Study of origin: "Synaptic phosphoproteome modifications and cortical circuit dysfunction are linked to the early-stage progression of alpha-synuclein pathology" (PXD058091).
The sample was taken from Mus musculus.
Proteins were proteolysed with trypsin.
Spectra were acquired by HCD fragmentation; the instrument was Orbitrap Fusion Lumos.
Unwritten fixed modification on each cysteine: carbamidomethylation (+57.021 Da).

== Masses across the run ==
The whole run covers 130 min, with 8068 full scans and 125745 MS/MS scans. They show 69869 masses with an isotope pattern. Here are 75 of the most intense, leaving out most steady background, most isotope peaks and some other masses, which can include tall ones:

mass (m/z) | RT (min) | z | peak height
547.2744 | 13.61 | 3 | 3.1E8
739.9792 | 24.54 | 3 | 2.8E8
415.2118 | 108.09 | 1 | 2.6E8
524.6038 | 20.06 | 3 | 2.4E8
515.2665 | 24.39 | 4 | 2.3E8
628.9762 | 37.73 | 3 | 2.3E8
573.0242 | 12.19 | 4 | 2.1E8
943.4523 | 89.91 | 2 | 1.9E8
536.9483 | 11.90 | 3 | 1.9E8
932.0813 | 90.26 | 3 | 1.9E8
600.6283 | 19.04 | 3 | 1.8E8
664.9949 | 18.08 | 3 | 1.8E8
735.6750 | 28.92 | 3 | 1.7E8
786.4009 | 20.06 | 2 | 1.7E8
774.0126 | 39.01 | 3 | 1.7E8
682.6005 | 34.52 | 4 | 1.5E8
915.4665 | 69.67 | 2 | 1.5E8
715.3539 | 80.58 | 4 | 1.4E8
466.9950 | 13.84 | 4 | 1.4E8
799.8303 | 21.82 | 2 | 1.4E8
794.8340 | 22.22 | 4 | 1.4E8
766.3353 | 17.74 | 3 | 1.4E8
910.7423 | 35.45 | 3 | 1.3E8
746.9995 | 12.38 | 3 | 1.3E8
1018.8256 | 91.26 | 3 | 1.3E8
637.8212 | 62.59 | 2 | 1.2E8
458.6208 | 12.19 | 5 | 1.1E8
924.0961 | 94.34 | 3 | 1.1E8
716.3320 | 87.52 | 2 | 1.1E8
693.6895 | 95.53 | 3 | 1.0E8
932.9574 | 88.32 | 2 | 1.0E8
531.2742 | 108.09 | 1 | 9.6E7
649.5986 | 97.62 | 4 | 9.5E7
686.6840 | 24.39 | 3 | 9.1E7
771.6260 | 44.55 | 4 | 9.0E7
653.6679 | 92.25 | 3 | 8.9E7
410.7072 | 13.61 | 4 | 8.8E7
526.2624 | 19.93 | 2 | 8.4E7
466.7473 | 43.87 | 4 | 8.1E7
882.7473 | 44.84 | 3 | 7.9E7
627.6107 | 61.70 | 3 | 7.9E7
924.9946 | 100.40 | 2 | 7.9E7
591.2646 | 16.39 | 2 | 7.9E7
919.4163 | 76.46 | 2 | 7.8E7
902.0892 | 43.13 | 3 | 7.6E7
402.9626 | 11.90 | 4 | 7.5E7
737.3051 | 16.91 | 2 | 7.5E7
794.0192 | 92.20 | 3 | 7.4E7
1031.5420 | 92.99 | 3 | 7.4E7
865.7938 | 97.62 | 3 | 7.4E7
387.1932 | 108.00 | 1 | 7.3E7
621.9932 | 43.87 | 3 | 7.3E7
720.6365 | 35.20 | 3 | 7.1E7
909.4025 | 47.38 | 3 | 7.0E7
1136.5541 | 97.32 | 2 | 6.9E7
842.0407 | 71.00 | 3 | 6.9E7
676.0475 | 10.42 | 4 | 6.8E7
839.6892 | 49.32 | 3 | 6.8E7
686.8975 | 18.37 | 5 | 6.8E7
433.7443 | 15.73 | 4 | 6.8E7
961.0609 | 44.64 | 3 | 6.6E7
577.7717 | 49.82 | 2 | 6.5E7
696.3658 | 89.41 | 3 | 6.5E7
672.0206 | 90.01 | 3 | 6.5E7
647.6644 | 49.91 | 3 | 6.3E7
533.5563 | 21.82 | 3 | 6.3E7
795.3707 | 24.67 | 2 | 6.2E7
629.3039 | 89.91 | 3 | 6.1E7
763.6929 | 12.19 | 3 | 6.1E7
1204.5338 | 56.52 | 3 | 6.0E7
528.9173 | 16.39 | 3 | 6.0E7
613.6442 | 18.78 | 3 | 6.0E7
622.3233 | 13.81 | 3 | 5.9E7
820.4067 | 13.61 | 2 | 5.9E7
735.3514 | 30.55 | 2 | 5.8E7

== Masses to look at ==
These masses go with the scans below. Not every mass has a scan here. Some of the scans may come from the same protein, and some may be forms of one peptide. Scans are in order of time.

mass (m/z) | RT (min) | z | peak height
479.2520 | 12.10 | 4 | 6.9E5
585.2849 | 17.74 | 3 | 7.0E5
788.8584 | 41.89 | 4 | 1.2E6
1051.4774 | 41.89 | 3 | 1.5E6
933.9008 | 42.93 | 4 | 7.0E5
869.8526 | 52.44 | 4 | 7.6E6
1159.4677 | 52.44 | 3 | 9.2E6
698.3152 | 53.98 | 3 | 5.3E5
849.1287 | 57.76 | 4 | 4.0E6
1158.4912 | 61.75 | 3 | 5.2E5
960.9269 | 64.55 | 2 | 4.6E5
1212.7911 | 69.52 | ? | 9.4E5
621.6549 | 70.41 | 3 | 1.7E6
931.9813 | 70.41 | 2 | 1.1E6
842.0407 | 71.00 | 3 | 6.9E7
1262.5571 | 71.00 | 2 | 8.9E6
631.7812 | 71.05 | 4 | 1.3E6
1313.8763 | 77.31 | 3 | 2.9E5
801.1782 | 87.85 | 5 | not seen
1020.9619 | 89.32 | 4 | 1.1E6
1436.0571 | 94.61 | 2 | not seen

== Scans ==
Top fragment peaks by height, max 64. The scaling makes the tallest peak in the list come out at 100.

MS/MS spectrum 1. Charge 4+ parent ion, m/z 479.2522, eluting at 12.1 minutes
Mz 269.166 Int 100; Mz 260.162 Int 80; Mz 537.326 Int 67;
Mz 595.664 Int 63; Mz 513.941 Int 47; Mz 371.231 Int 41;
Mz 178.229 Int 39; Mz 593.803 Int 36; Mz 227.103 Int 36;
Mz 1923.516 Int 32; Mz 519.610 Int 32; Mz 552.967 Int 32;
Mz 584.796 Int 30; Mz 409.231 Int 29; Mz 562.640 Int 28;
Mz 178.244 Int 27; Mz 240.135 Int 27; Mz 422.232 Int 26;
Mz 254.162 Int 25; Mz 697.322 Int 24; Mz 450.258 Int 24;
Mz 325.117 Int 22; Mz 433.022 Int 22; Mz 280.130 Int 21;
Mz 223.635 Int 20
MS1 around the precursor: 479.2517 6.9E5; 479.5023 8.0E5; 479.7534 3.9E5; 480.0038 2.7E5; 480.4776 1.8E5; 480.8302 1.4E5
Putative peptide: IKELKPEQETT[Phospho]PRHK
ID confidence: 60%
Fragment ions: y4++ at 269.166, y4 at 537.326, b3 at 371.231

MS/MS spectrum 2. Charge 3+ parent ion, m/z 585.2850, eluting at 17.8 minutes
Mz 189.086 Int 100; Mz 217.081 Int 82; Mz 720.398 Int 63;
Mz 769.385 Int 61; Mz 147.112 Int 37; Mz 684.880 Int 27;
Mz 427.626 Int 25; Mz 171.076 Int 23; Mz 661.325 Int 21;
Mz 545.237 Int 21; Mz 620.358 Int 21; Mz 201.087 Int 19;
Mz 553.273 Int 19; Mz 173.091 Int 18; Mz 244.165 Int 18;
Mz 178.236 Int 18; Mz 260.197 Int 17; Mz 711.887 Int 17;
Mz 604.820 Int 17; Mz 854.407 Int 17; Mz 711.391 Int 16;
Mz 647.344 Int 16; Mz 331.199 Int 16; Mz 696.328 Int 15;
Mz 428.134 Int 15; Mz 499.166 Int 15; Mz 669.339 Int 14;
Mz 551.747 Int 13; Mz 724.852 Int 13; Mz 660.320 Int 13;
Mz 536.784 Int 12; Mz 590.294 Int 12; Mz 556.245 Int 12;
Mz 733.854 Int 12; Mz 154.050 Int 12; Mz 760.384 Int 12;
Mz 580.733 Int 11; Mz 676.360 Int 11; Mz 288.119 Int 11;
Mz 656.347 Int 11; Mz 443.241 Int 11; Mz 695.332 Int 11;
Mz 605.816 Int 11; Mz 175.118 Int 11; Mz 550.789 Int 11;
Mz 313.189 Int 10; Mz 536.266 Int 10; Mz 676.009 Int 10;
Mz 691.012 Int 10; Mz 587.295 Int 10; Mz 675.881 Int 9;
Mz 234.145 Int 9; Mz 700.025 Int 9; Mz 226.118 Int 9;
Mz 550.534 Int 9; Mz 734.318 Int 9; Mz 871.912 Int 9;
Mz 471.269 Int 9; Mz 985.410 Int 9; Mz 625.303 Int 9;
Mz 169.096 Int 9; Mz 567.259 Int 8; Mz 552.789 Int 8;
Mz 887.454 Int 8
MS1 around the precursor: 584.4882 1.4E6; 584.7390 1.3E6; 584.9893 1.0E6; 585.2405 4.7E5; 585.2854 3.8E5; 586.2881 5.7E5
Putative peptide: SEAEEGEVRT[Phospho]PTKIK
ID confidence: 65%
Close rivals: SEAEEGEVRTPT[Phospho]KIK (confidence 25%)
The doubt is over which residue is modified.
Fragment ions (best match): a2 at 189.086, b2 at 217.081, y13-H3PO4++ at 720.398, y13++ at 769.385, y1 at 147.112, y12-H3PO4++ at 684.880, y11-H3PO4++ at 620.358, int. EA at 201.087, int. EA-CO at 173.091, y2 at 260.197, y10++ at 604.820, y11++ at 669.339, y12-H2O++ at 724.852, y12++ at 733.854, y13-H2O++ at 760.384, b3 at 288.119

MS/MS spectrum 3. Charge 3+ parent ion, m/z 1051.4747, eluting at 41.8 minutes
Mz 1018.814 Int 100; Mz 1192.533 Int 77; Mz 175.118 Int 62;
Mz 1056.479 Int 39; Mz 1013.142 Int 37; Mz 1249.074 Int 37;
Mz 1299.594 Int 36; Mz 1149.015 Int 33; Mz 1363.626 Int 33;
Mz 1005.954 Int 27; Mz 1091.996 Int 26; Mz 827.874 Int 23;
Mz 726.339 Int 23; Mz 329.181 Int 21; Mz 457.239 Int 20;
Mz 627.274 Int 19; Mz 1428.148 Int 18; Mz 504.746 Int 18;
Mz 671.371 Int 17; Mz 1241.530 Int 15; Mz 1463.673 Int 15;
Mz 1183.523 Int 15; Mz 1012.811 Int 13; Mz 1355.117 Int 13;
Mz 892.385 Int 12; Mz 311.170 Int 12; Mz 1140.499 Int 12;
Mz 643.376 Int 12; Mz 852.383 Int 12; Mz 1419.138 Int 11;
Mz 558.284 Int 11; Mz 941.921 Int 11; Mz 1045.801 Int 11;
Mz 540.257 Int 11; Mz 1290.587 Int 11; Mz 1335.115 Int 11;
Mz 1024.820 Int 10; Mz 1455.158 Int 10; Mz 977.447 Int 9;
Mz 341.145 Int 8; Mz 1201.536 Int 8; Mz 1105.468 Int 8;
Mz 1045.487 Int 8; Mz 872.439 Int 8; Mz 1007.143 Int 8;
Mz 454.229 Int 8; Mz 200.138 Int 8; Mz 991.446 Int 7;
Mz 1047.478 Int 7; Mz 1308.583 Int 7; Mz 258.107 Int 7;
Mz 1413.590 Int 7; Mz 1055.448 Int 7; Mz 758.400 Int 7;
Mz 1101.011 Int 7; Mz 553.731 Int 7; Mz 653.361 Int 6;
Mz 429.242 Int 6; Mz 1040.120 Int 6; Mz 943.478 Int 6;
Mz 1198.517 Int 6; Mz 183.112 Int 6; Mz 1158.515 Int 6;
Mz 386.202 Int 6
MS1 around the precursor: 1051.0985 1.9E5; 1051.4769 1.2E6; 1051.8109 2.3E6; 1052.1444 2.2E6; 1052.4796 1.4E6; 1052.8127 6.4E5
Putative peptide: KAEGATLSNATGAVESTSQAGDRGS[Phospho]VSSYDR
ID confidence: 98%
Fragment ions: prec-H3PO4+++ at 1018.814, y24-H3PO4++ at 1192.533, y1 at 175.118, y21-H3PO4++ at 1056.479, y25-H3PO4++ at 1249.074, y26-H3PO4++ at 1299.594, y23-H3PO4++ at 1149.015, y28-H3PO4++ at 1363.626, y20-H3PO4++ at 1005.954, y22-H3PO4++ at 1091.996, y16-H3PO4++ at 827.874, y6 at 726.339, b3 at 329.181, b5 at 457.239, y5 at 627.274, y29-H3PO4++ at 1428.148, y9-H3PO4++ at 504.746, b7 at 671.371, y24++ at 1241.530, y30-H3PO4++ at 1463.673, y17-H3PO4++ at 892.385, b3-H2O at 311.170, a7 at 643.376, y8-H3PO4 at 852.383, b6 at 558.284, y18-H3PO4++ at 941.921, prec-NH3+++ at 1045.801, y27-H3PO4++ at 1335.115, y19-H3PO4++ at 977.447, y21++ at 1105.468, b9 at 872.439, b2 at 200.138, int. AEG at 258.107, b8 at 758.400, y9++ at 553.731, b7-H2O at 653.361, a5 at 429.242, b10 at 943.478, b2-NH3 at 183.112, b4 at 386.202

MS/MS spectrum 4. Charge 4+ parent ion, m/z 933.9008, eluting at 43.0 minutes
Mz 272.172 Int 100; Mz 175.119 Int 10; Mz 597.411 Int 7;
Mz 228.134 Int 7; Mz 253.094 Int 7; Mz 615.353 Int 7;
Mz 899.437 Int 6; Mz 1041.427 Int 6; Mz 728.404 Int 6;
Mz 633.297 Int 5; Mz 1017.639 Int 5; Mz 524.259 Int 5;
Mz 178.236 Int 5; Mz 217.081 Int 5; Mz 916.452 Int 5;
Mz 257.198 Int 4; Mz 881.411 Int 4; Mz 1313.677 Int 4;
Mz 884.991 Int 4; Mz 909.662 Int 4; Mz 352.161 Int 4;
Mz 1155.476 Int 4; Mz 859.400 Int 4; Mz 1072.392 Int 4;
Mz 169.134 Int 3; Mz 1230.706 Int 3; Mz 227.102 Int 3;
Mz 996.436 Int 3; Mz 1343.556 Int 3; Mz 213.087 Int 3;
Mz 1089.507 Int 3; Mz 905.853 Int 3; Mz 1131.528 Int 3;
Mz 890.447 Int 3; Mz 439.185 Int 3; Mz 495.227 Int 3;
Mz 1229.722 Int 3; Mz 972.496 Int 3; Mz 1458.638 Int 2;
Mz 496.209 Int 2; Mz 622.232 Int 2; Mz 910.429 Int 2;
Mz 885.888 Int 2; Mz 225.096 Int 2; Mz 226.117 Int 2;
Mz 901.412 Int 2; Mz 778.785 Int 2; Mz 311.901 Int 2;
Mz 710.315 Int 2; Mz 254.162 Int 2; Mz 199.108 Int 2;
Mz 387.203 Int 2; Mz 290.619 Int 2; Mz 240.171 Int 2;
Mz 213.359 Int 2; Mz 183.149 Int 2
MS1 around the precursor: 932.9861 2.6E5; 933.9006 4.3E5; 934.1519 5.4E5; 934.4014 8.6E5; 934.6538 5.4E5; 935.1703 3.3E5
Putative peptide: KKVQIPVSHPDPEPVS[Phospho]DNEDDS[Phospho]YDEEVHDPR
ID confidence: 85%
Close rivals: KKVQIPVSHPDPEPVS[Phospho]DNEDDSY[Phospho]DEEVHDPR (confidence 5%)
The doubt is over which residue is modified.
Fragment ions (best match): y2 at 272.172, y1 at 175.119, b5 at 597.411, int. VQ at 228.134, int. HD at 253.094, b11++ at 615.353, b13++ at 728.404, int. PVSHPD at 633.297, b9 at 1017.639, y4 at 524.259, b2 at 257.198, y7 at 881.411, int. VHD at 352.161, int. PE at 227.102, y8 at 996.436, y11-H3PO4 at 1343.556, int. PD at 213.087, int. PDPE at 439.185, b11 at 1229.722, y12++ at 778.785, y2-H2O at 254.162, int. PE-CO at 199.108, y3 at 387.203, b2-NH3 at 240.171

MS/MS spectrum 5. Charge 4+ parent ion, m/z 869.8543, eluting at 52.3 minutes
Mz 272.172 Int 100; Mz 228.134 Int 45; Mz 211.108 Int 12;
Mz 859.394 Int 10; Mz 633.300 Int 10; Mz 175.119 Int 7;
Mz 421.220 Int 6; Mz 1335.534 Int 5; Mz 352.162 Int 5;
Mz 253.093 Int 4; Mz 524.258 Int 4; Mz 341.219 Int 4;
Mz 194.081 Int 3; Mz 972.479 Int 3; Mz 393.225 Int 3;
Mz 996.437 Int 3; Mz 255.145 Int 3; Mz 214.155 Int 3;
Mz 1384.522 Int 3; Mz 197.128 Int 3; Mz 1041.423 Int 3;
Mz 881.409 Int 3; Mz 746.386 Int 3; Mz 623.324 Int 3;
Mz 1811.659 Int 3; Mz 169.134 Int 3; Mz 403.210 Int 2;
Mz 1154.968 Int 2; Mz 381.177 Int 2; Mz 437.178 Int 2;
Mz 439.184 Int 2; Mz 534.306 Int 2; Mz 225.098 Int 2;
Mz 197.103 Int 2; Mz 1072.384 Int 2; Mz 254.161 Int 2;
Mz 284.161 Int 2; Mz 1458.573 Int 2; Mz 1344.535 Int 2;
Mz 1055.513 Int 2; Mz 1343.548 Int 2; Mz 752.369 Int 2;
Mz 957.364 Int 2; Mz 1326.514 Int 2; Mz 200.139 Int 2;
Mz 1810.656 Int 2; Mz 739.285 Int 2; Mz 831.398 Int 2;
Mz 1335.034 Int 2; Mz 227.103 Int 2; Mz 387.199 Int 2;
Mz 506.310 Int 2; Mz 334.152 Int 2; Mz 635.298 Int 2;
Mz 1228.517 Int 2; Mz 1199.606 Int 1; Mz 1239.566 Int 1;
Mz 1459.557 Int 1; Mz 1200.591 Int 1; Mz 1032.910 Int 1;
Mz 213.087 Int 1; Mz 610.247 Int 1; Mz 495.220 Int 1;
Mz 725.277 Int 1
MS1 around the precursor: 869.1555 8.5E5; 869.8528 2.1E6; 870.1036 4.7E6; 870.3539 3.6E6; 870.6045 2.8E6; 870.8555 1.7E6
Against scan 4, the neutral mass is about 256.19 Da lighter. Recurring here: that scan's y1, y2, y3, y4, y7 and y8. Shifted by that mass: scan 4's b5 to 341.219 (b3 here).
Putative peptide: VQIPVSHPDPEPVS[Phospho]DNEDDS[Phospho]YDEEVHDPR
ID confidence: 85%
Close rivals: VQIPVS[Phospho]HPDPEPVSDNEDDS[Phospho]YDEEVHDPR (confidence 10%)
The doubt is over which residue is modified.
Fragment ions (best match): y2 at 272.172, b2 at 228.134, b2-NH3 at 211.108, int. PVSHPD at 633.300, y1 at 175.119, int. PVSH at 421.220, int. VHD at 352.162, int. HD at 253.093, y4 at 524.258, b3 at 341.219, y8 at 996.437, y2-NH3 at 255.145, int. PV at 197.128, y7 at 881.409, y5 at 623.324, int. PV-CO at 169.134, int. SHPD at 437.178, int. PDPE at 439.184, int. SH at 225.098, int. SH-CO at 197.103, y2-H2O at 254.161, int. PVS at 284.161, y12-H3PO4 at 1458.573, y11-H3PO4 at 1343.548, y6 at 752.369, a2 at 200.139, int. PE at 227.103, y3 at 387.199, y10-H3PO4 at 1228.517, b11 at 1199.606, int. PD at 213.087, int. EEVH at 495.220

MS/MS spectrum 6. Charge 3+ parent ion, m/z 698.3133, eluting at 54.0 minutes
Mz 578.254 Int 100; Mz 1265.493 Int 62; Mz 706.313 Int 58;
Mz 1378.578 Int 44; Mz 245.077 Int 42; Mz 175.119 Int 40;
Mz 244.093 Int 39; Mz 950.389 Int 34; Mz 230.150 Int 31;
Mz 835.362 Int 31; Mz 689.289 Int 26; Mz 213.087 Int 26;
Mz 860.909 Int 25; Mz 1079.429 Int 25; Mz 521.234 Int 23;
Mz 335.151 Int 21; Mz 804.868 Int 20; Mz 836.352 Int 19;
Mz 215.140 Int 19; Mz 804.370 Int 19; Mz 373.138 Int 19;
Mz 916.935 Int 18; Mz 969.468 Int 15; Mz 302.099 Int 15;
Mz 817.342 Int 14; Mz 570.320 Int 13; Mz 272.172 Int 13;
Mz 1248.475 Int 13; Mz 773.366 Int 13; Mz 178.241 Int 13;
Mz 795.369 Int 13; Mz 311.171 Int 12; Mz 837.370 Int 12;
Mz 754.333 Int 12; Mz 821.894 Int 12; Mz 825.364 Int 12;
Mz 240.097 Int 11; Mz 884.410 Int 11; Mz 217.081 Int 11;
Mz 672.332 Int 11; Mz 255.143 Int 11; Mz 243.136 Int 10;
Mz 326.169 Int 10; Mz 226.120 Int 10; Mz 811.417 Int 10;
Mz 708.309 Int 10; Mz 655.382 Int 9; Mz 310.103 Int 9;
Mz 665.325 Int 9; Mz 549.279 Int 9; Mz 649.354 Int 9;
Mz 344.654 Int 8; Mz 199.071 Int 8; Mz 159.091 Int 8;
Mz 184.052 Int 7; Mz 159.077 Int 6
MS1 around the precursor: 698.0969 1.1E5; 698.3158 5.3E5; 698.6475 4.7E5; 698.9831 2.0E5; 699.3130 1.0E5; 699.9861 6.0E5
Putative peptide: AGDELTKLGEEDEQGWCR
ID confidence: 99%
Fragment ions: y4 at 578.254, y10 at 1265.493, y5 at 706.313, y11 at 1378.578, int. DE at 245.077, y1 at 175.119, b3 at 244.093, y7 at 950.389, int. TK at 230.150, y6 at 835.362, y5-NH3 at 689.289, y14++ at 860.909, y8 at 1079.429, y3 at 521.234, y2 at 335.151, y13++ isotope at 804.868, int. LT at 215.140, y13++ at 804.370, b4 at 373.138, int. GDE at 302.099, y6-H2O at 817.342, y10-NH3 at 1248.475, y13-H2O++ at 795.369, int. EL at 243.136, b8-NH3 at 811.417, W immonium at 159.091

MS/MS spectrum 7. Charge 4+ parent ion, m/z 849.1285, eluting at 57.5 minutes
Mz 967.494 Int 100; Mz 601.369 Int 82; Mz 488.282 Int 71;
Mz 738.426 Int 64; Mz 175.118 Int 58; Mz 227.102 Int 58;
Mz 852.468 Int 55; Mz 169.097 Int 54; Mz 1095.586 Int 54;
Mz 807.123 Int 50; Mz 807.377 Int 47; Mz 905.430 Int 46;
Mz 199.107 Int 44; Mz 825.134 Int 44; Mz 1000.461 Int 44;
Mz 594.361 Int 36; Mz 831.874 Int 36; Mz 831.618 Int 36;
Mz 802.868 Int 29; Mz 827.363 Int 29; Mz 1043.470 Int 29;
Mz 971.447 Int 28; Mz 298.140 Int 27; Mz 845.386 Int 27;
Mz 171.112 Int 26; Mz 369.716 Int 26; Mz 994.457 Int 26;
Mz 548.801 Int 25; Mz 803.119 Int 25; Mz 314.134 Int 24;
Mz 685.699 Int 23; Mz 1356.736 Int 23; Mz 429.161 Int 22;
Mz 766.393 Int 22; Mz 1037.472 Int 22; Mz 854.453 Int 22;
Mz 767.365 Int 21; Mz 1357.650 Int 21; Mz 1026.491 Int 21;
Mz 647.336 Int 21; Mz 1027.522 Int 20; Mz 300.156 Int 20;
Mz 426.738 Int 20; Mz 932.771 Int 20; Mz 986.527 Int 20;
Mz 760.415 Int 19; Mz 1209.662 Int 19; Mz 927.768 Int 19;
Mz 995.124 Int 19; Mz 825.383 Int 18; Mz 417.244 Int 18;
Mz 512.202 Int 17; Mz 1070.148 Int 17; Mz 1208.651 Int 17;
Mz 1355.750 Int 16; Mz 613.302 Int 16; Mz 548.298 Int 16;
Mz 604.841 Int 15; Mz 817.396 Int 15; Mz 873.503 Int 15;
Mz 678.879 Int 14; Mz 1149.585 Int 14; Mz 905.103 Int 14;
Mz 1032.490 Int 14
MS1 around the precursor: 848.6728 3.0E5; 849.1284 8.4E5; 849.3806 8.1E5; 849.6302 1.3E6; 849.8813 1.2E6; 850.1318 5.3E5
Putative peptide: APES[Phospho]DTGDEDQDQERDAVFLKDNHLAIER
ID confidence: 60%
Close rivals: APESDT[Phospho]GDEDQDQERDAVFLKDNHLAIER (confidence 35%)
The doubt is over which residue is modified.
Fragment ions (best match): y8 at 967.494, y5 at 601.369, y4 at 488.282, y6 at 738.426, y1 at 175.118, y7 at 852.468, b2 at 169.097, y9 at 1095.586, b3 at 298.140, y6++ at 369.716, y19+++ at 766.393, y7++ at 426.738, y3 at 417.244, y11 at 1355.750, y9++ at 548.298, y10++ at 604.841, y23+++ at 905.103

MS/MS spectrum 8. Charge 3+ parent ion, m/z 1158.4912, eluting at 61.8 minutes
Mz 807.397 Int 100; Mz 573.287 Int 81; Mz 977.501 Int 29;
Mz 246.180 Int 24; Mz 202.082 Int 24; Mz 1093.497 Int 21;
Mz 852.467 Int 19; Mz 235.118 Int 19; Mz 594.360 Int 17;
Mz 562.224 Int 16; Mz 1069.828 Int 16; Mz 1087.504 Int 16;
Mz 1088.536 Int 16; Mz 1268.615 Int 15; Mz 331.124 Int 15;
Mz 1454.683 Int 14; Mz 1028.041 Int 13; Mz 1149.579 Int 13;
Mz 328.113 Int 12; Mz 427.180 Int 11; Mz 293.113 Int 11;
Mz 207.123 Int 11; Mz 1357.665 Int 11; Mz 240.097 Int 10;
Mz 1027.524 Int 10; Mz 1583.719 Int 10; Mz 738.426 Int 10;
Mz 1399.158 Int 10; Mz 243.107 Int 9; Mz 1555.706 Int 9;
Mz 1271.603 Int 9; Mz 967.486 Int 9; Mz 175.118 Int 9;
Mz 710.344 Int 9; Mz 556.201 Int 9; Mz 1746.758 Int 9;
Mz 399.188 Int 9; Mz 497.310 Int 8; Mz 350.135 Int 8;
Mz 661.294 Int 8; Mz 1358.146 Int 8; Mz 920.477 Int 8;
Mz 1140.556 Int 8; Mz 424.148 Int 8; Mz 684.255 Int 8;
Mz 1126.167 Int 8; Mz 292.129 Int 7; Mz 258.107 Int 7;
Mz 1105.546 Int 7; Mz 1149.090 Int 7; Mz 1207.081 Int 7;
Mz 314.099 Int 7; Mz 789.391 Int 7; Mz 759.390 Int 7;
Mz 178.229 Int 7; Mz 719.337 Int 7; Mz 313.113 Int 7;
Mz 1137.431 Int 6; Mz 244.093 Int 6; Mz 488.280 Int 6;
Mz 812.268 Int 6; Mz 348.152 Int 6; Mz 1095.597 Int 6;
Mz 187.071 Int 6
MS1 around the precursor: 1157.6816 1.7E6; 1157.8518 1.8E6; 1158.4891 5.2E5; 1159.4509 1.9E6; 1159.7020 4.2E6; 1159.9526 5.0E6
Putative peptide: APES[Phospho]DT[Phospho]GDEDQDQERDAVFLKDNHLAIER
ID confidence: 90%
Fragment ions: y7 at 852.467, y17++ at 1027.524, y6 at 738.426, y8 at 967.486, y1 at 175.118, y19-NH3++ at 1140.556, y19++ at 1149.090, y4 at 488.280, y9 at 1095.597

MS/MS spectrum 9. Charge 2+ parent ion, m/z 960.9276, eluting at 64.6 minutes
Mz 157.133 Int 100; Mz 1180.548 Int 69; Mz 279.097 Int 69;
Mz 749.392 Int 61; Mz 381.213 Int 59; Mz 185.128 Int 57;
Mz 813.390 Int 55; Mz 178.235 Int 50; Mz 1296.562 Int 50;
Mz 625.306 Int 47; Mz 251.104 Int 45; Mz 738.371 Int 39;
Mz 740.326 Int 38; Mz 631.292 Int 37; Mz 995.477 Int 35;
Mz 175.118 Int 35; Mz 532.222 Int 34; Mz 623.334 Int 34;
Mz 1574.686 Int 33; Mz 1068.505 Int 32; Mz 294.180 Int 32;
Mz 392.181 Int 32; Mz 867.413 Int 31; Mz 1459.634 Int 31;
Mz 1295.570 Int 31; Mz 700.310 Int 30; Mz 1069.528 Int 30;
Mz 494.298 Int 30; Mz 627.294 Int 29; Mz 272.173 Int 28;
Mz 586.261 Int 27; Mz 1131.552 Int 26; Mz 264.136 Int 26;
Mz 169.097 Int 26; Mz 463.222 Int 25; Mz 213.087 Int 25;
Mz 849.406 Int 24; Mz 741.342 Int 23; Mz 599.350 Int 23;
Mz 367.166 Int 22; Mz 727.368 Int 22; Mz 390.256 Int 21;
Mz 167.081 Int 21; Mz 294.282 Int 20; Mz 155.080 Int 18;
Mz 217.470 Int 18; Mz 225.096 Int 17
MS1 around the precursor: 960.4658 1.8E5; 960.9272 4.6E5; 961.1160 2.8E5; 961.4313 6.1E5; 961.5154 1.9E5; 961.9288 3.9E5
Putative peptide: ALYDYDGQEQDELSFK
ID confidence: 99%
Fragment ions: a2 at 157.133, y10 at 1180.548, y3 at 381.213, b2 at 185.128, y6 at 738.371, y8 at 995.477, y5 at 623.334, y2 at 294.180, int. LYD at 392.181, y11 at 1295.570, y4 at 494.298, b4 at 463.222, y7-NH3 at 849.406

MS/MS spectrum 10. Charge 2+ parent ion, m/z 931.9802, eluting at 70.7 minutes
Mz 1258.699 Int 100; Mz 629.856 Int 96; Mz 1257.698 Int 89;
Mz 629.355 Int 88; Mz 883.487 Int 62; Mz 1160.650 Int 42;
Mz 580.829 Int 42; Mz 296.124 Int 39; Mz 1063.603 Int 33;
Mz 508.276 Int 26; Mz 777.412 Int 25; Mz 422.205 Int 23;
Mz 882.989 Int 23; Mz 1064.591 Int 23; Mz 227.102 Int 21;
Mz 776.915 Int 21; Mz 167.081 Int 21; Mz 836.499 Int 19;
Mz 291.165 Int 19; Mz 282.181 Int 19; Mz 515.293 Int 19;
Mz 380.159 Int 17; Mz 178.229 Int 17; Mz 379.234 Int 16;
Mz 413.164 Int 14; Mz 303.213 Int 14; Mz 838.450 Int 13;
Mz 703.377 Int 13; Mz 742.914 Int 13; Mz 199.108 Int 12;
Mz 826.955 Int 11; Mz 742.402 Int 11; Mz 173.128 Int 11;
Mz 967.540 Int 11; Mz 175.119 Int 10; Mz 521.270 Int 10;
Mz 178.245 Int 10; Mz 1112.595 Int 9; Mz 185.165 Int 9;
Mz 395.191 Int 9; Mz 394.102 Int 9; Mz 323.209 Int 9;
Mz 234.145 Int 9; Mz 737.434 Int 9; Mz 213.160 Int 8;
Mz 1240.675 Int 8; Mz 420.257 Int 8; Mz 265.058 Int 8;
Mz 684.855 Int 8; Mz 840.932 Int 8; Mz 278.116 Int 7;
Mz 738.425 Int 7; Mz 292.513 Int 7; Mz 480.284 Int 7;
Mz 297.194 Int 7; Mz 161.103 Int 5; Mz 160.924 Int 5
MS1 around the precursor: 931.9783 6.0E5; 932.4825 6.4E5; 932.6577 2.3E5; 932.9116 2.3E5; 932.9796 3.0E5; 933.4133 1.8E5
Putative peptide: LVS[Phospho]PEPPPKGFLVMGSK
ID confidence: 99%
Fragment ions: y12 isotope at 1258.699, y12++ isotope at 629.856, y12 at 1257.698, y12++ at 629.355, y11 at 1160.650, y11++ at 580.829, y10 at 1063.603, b5-H3PO4 at 508.276, y15-H3PO4++ isotope at 777.412, y4 at 422.205, prec-H3PO4++ at 882.989, int. PE at 227.102, y15-H3PO4++ at 776.915, y3 at 291.165, b3-H3PO4 at 282.181, b3 at 380.159, b4-H3PO4 at 379.234, y8 at 838.450, int. PE-CO at 199.108, y14++ at 742.402, y5 at 521.270, a2 at 185.165, int. S[Phospho]PE at 394.102, int. PPK at 323.209, y2 at 234.145, b2 at 213.160, y12-NH3 at 1240.675, int. PPPK at 420.257, int. S[Phospho]P at 265.058

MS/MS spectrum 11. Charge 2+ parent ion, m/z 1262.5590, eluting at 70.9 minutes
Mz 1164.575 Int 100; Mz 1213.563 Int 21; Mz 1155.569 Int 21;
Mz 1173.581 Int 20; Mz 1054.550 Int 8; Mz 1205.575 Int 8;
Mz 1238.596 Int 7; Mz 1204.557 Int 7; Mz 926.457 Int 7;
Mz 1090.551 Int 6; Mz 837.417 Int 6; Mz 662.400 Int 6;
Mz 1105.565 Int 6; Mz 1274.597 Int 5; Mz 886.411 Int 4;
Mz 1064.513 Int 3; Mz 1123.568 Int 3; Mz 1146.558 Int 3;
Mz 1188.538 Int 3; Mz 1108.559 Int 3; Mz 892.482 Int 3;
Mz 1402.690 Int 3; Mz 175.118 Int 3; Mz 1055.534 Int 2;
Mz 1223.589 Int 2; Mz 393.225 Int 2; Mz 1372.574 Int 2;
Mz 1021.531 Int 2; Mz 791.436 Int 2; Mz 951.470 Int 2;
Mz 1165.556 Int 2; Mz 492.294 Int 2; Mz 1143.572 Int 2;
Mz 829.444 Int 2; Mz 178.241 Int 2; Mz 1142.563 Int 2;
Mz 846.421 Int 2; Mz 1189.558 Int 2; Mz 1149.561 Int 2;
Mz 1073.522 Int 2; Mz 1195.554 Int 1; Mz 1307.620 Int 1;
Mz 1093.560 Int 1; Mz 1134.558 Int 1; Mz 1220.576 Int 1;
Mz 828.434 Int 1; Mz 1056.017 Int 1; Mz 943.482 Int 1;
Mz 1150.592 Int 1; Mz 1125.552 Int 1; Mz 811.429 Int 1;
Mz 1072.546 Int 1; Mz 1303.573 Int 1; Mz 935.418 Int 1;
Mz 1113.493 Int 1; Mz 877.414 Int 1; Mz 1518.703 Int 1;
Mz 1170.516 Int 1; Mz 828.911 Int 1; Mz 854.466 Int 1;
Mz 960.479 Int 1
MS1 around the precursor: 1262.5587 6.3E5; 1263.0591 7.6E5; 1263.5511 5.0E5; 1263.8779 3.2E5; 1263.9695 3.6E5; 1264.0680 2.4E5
Putative peptide: SLPELDRDKS[Phospho]DS[Phospho]ETEGLVFAR
ID confidence: 98%
Fragment ions: prec-H3PO4++ at 1213.563, b9 at 1054.550, y11-H3PO4 at 1205.575, b11-H3PO4 at 1238.596, b8 at 926.457, y10-H3PO4 at 1090.551, y6 at 662.400, y15-H3PO4++ at 886.411, b10-H3PO4 at 1123.568, y10 at 1188.538, y8 at 892.482, y1 at 175.118, y3 at 393.225, y12-H3PO4 at 1372.574, y9 at 1021.531, y7 at 791.436, y4 at 492.294, b7 at 811.429, y11 at 1303.573, y19-H3PO4++ at 1113.493, y10-H2O at 1170.516

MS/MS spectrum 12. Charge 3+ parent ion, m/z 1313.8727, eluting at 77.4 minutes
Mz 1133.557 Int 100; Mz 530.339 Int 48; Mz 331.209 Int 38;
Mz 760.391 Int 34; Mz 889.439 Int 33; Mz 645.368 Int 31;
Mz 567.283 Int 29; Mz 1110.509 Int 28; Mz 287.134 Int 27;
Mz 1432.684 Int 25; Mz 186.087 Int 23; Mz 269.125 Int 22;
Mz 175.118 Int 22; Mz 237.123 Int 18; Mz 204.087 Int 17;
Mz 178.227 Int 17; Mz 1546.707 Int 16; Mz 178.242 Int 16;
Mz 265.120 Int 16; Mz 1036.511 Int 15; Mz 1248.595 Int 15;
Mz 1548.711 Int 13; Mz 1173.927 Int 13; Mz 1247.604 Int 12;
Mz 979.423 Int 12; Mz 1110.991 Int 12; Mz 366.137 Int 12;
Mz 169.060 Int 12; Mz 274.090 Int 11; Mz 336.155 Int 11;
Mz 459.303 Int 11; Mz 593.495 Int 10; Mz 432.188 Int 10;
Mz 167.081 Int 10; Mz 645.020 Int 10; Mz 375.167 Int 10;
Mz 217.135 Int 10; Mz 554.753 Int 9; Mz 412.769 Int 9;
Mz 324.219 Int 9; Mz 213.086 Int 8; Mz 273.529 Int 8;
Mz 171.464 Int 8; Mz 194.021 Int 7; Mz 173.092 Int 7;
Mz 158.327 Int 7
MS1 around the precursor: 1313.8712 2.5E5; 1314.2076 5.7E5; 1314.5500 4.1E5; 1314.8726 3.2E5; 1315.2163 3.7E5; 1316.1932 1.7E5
Putative peptide: GQTYATEWS[Phospho]DDESGNPFGGNEANGGANPFEDDAKGVR
ID confidence: 35%
Close rivals: GQTYATEWSDDES[Phospho]GNPFGGNEANGGANPFEDDAKGVR (confidence 35%); GQTYAT[Phospho]EWSDDESGNPFGGNEANGGANPFEDDAKGVR (confidence 20%)
The doubt is over which residue is modified.
Fragment ions (best match): y10 at 1133.557, y5 at 530.339, y3 at 331.209, y7 at 760.391, y8 at 889.439, y6 at 645.368, y10++ at 567.283, b3 at 287.134, y14 at 1432.684, b2 at 186.087, b3-H2O at 269.125, y1 at 175.118, int. TY-CO at 237.123, y15 at 1546.707, int. TY at 265.120, y9 at 1036.511, y11 at 1247.604, y20-NH3++ at 979.423, b2-NH3 at 169.060, int. TYA at 336.155, y4 at 459.303, b4-H2O at 432.188, int. AT at 173.092

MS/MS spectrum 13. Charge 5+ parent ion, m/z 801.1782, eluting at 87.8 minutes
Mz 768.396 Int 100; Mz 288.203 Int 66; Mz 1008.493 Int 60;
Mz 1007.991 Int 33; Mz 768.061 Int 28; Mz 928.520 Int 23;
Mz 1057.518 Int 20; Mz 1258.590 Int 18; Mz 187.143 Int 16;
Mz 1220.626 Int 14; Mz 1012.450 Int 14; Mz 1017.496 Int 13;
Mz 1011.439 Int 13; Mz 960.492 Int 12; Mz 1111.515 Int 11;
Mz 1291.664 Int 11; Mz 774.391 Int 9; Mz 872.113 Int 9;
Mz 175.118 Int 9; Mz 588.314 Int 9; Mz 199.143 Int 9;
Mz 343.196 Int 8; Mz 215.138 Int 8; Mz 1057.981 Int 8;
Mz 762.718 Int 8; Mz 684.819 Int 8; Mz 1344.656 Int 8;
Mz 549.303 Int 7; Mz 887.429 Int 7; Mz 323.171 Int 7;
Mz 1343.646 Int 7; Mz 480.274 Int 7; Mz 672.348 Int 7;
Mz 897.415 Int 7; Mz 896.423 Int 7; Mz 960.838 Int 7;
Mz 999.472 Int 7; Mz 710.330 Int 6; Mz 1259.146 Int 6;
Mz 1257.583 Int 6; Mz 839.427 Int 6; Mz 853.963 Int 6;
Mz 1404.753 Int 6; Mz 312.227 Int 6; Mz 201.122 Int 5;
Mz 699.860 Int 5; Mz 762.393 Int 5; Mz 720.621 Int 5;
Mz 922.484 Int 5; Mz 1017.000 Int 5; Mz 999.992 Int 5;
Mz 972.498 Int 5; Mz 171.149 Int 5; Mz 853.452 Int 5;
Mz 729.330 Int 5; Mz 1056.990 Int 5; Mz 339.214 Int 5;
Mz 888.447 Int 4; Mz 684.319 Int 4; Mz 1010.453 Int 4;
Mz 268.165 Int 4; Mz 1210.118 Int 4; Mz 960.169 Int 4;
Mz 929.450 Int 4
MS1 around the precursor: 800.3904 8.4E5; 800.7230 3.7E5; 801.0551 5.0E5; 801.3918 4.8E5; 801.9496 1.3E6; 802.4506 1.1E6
Putative peptide: AT[Phospho]LLNVPDLSDSIHSANASERDDISEIQSLASDHSGR selected as M+1
ID confidence: 15%
Close rivals: ATLLNVPDLS[Phospho]DSIHSANASERDDISEIQSLASDHSGR selected as M+1 (confidence 10%); ATLLNVPDLSDSIHSANAS[Phospho]ERDDISEIQSLASDHSGR selected as M+1 (confidence 10%); ATLLNVPDLSDS[Phospho]IHSANASERDDISEIQSLASDHSGR selected as M+1 (confidence 10%)
The doubt is over which residue is modified.
Fragment ions (best match): y18++ isotope at 1008.493, y18++ at 1007.991, y10 at 1057.518, b9 at 1017.496, y1 at 175.118, y13-H2O++ at 684.819, b9-H2O at 999.472, b24-H3PO4++ at 1259.146, y7 at 729.330, b3-H3PO4 at 268.165, y9 at 929.450

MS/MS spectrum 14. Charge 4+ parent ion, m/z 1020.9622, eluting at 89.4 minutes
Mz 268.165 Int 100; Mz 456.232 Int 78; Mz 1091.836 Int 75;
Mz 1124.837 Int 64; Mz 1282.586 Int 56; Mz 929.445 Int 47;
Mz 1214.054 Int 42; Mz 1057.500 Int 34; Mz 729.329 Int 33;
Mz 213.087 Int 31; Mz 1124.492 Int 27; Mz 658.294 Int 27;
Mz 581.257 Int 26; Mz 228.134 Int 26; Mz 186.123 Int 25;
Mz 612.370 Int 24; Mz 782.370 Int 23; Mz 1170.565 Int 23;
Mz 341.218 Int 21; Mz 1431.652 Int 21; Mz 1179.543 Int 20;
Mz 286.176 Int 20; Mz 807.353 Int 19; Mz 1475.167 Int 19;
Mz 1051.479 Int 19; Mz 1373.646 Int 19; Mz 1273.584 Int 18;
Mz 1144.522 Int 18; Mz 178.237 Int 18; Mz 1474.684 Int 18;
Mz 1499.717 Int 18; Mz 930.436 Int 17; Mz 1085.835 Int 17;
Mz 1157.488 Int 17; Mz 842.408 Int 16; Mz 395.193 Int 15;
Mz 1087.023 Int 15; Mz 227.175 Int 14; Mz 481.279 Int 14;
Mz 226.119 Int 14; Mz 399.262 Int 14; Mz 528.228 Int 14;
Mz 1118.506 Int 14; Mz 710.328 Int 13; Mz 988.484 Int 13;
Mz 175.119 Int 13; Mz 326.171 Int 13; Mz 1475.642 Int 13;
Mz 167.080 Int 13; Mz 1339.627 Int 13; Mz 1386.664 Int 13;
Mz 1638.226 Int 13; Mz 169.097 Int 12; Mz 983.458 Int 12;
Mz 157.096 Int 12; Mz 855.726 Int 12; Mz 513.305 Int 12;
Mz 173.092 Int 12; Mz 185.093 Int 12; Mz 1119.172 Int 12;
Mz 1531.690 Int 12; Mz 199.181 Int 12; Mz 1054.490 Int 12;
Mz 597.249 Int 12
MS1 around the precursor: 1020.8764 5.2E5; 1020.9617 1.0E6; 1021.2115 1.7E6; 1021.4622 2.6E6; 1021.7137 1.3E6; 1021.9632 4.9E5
Putative peptide: ATLLNVPDLS[Phospho]DSIHS[Phospho]ANASERDDISEIQSLASDHSGR
ID confidence: 60%
Close rivals: ATLLNVPDLSDS[Phospho]IHS[Phospho]ANASERDDISEIQSLASDHSGR (confidence 30%)
The doubt is over which residue is modified.
Fragment ions (best match): b3-H2O at 268.165, y4 at 456.232, y12-NH3 at 1282.586, y9 at 929.445, y23-H3PO4++ at 1214.054, y10 at 1057.500, y7 at 729.329, int. PD at 213.087, y6 at 658.294, int. LN at 228.134, b6 at 612.370, y11 at 1170.565, int. LLN at 341.218, y26++ at 1431.652, y22++ at 1179.543, b3 at 286.176, y19++ at 1051.479, y14 at 1499.717, y8 at 842.408, y20++ at 1087.023, int. LL at 227.175, b4 at 399.262, y1 at 175.119, int. PDL at 326.171, y13 at 1386.664, b5 at 513.305, b2 at 173.092, int. PD-CO at 185.093, int. LL-CO at 199.181

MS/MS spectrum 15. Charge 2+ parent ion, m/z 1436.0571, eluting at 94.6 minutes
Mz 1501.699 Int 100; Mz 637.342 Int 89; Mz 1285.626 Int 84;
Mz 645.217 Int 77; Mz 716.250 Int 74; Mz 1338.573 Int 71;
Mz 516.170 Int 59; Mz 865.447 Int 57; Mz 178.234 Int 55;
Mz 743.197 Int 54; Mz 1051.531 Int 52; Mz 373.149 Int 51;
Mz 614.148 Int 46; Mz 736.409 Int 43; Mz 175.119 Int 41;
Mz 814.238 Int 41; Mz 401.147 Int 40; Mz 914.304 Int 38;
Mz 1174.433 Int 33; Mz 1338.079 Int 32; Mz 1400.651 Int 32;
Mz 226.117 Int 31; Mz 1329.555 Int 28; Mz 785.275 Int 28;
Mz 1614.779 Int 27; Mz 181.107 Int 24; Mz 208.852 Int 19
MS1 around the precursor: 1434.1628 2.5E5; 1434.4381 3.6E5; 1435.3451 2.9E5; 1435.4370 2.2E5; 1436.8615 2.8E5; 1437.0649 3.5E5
Putative peptide: [Acetyl]-S[Phospho]GS[Phospho]YDEASEEITDSFWEVGNYKR
ID confidence: 40%
Close rivals: [Acetyl]-SGS[Phospho]Y[Phospho]DEASEEITDSFWEVGNYKR (confidence 30%); [Acetyl]-S[Phospho]GSY[Phospho]DEASEEITDSFWEVGNYKR (confidence 25%)
The doubt is over which residue is modified.
Fragment ions (best match): y12 at 1501.699, y5 at 637.342, y10 at 1285.626, y7 at 865.447, b6-H3PO4 at 743.197, y8 at 1051.531, b5-H3PO4 at 614.148, y6 at 736.409, y1 at 175.119, y11 at 1400.651, y13 at 1614.779

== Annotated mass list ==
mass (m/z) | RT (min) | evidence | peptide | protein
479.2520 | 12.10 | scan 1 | IKELKPEQETT[Phospho]PRHK (uncertain) | Epb41l1, if the peptide is right
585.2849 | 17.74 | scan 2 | SEAEEGEVRT[Phospho]PTKIK (site uncertain) | Epb41l1
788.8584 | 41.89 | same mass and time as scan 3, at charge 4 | KAEGATLSNATGAVESTSQAGDRGS[Phospho]VSSYDR | Pacsin1
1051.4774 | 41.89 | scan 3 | KAEGATLSNATGAVESTSQAGDRGS[Phospho]VSSYDR | Pacsin1
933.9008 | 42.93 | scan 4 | KKVQIPVSHPDPEPVS[Phospho]DNEDDS[Phospho]YDEEVHDPR (site uncertain) | Tjp1
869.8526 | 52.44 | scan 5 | VQIPVSHPDPEPVS[Phospho]DNEDDS[Phospho]YDEEVHDPR (site uncertain) | Tjp1
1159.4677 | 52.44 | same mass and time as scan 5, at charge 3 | VQIPVSHPDPEPVS[Phospho]DNEDDS[Phospho]YDEEVHDPR (site uncertain) | Tjp1
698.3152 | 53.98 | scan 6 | AGDELTKLGEEDEQGWCR | Pacsin1
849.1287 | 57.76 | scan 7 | APES[Phospho]DTGDEDQDQERDAVFLKDNHLAIER (site uncertain) | a variant or close relative of Epb41l1
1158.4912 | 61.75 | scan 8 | APES[Phospho]DT[Phospho]GDEDQDQERDAVFLKDNHLAIER | a variant or close relative of Epb41l1
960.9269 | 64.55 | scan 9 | ALYDYDGQEQDELSFK | Pacsin1
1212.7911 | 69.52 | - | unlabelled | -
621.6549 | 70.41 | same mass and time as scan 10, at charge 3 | LVS[Phospho]PEPPPKGFLVMGSK | Epb41l1
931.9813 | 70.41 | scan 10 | LVS[Phospho]PEPPPKGFLVMGSK | Epb41l1
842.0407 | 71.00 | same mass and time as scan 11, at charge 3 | SLPELDRDKS[Phospho]DS[Phospho]ETEGLVFAR | a variant or close relative of Epb41l1
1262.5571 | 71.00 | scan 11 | SLPELDRDKS[Phospho]DS[Phospho]ETEGLVFAR | a variant or close relative of Epb41l1
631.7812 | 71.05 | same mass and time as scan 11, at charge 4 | SLPELDRDKS[Phospho]DS[Phospho]ETEGLVFAR | a variant or close relative of Epb41l1
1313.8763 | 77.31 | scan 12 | GQTYATEWS[Phospho]DDESGNPFGGNEANGGANPFEDDAKGVR (site uncertain) | Pacsin1
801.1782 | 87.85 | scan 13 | AT[Phospho]LLNVPDLSDSIHSANASERDDISEIQSLASDHSGR selected as M+1 (only a guess) | Tjp1, if the peptide is right
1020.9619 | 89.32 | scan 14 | ATLLNVPDLS[Phospho]DSIHS[Phospho]ANASERDDISEIQSLASDHSGR (site uncertain) | Tjp1
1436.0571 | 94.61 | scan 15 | [Acetyl]-S[Phospho]GS[Phospho]YDEASEEITDSFWEVGNYKR (site uncertain) | Pacsin1

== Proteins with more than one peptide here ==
- Scans 2, 7, 8, 10 and 11: 4 peptides of Band 4.1-like protein 1 (Epb41l1, Q9Z2H5) or of its close relatives. Scan 1 may belong here too.
- Scans 3, 6, 9, 12 and 15: 5 peptides of Protein kinase C and casein kinase substrate in neurons protein 1 (Pacsin1, Q61644). These scans cover residues 2-24, 319-386 and 389-422 of its 441 residues.
- Scans 4, 5 and 14: 3 peptides of Tight junction protein 1 (Tjp1, P39447). These scans cover residues 110-140 and 266-302 of its 1745 residues. Scan 13 may belong here too.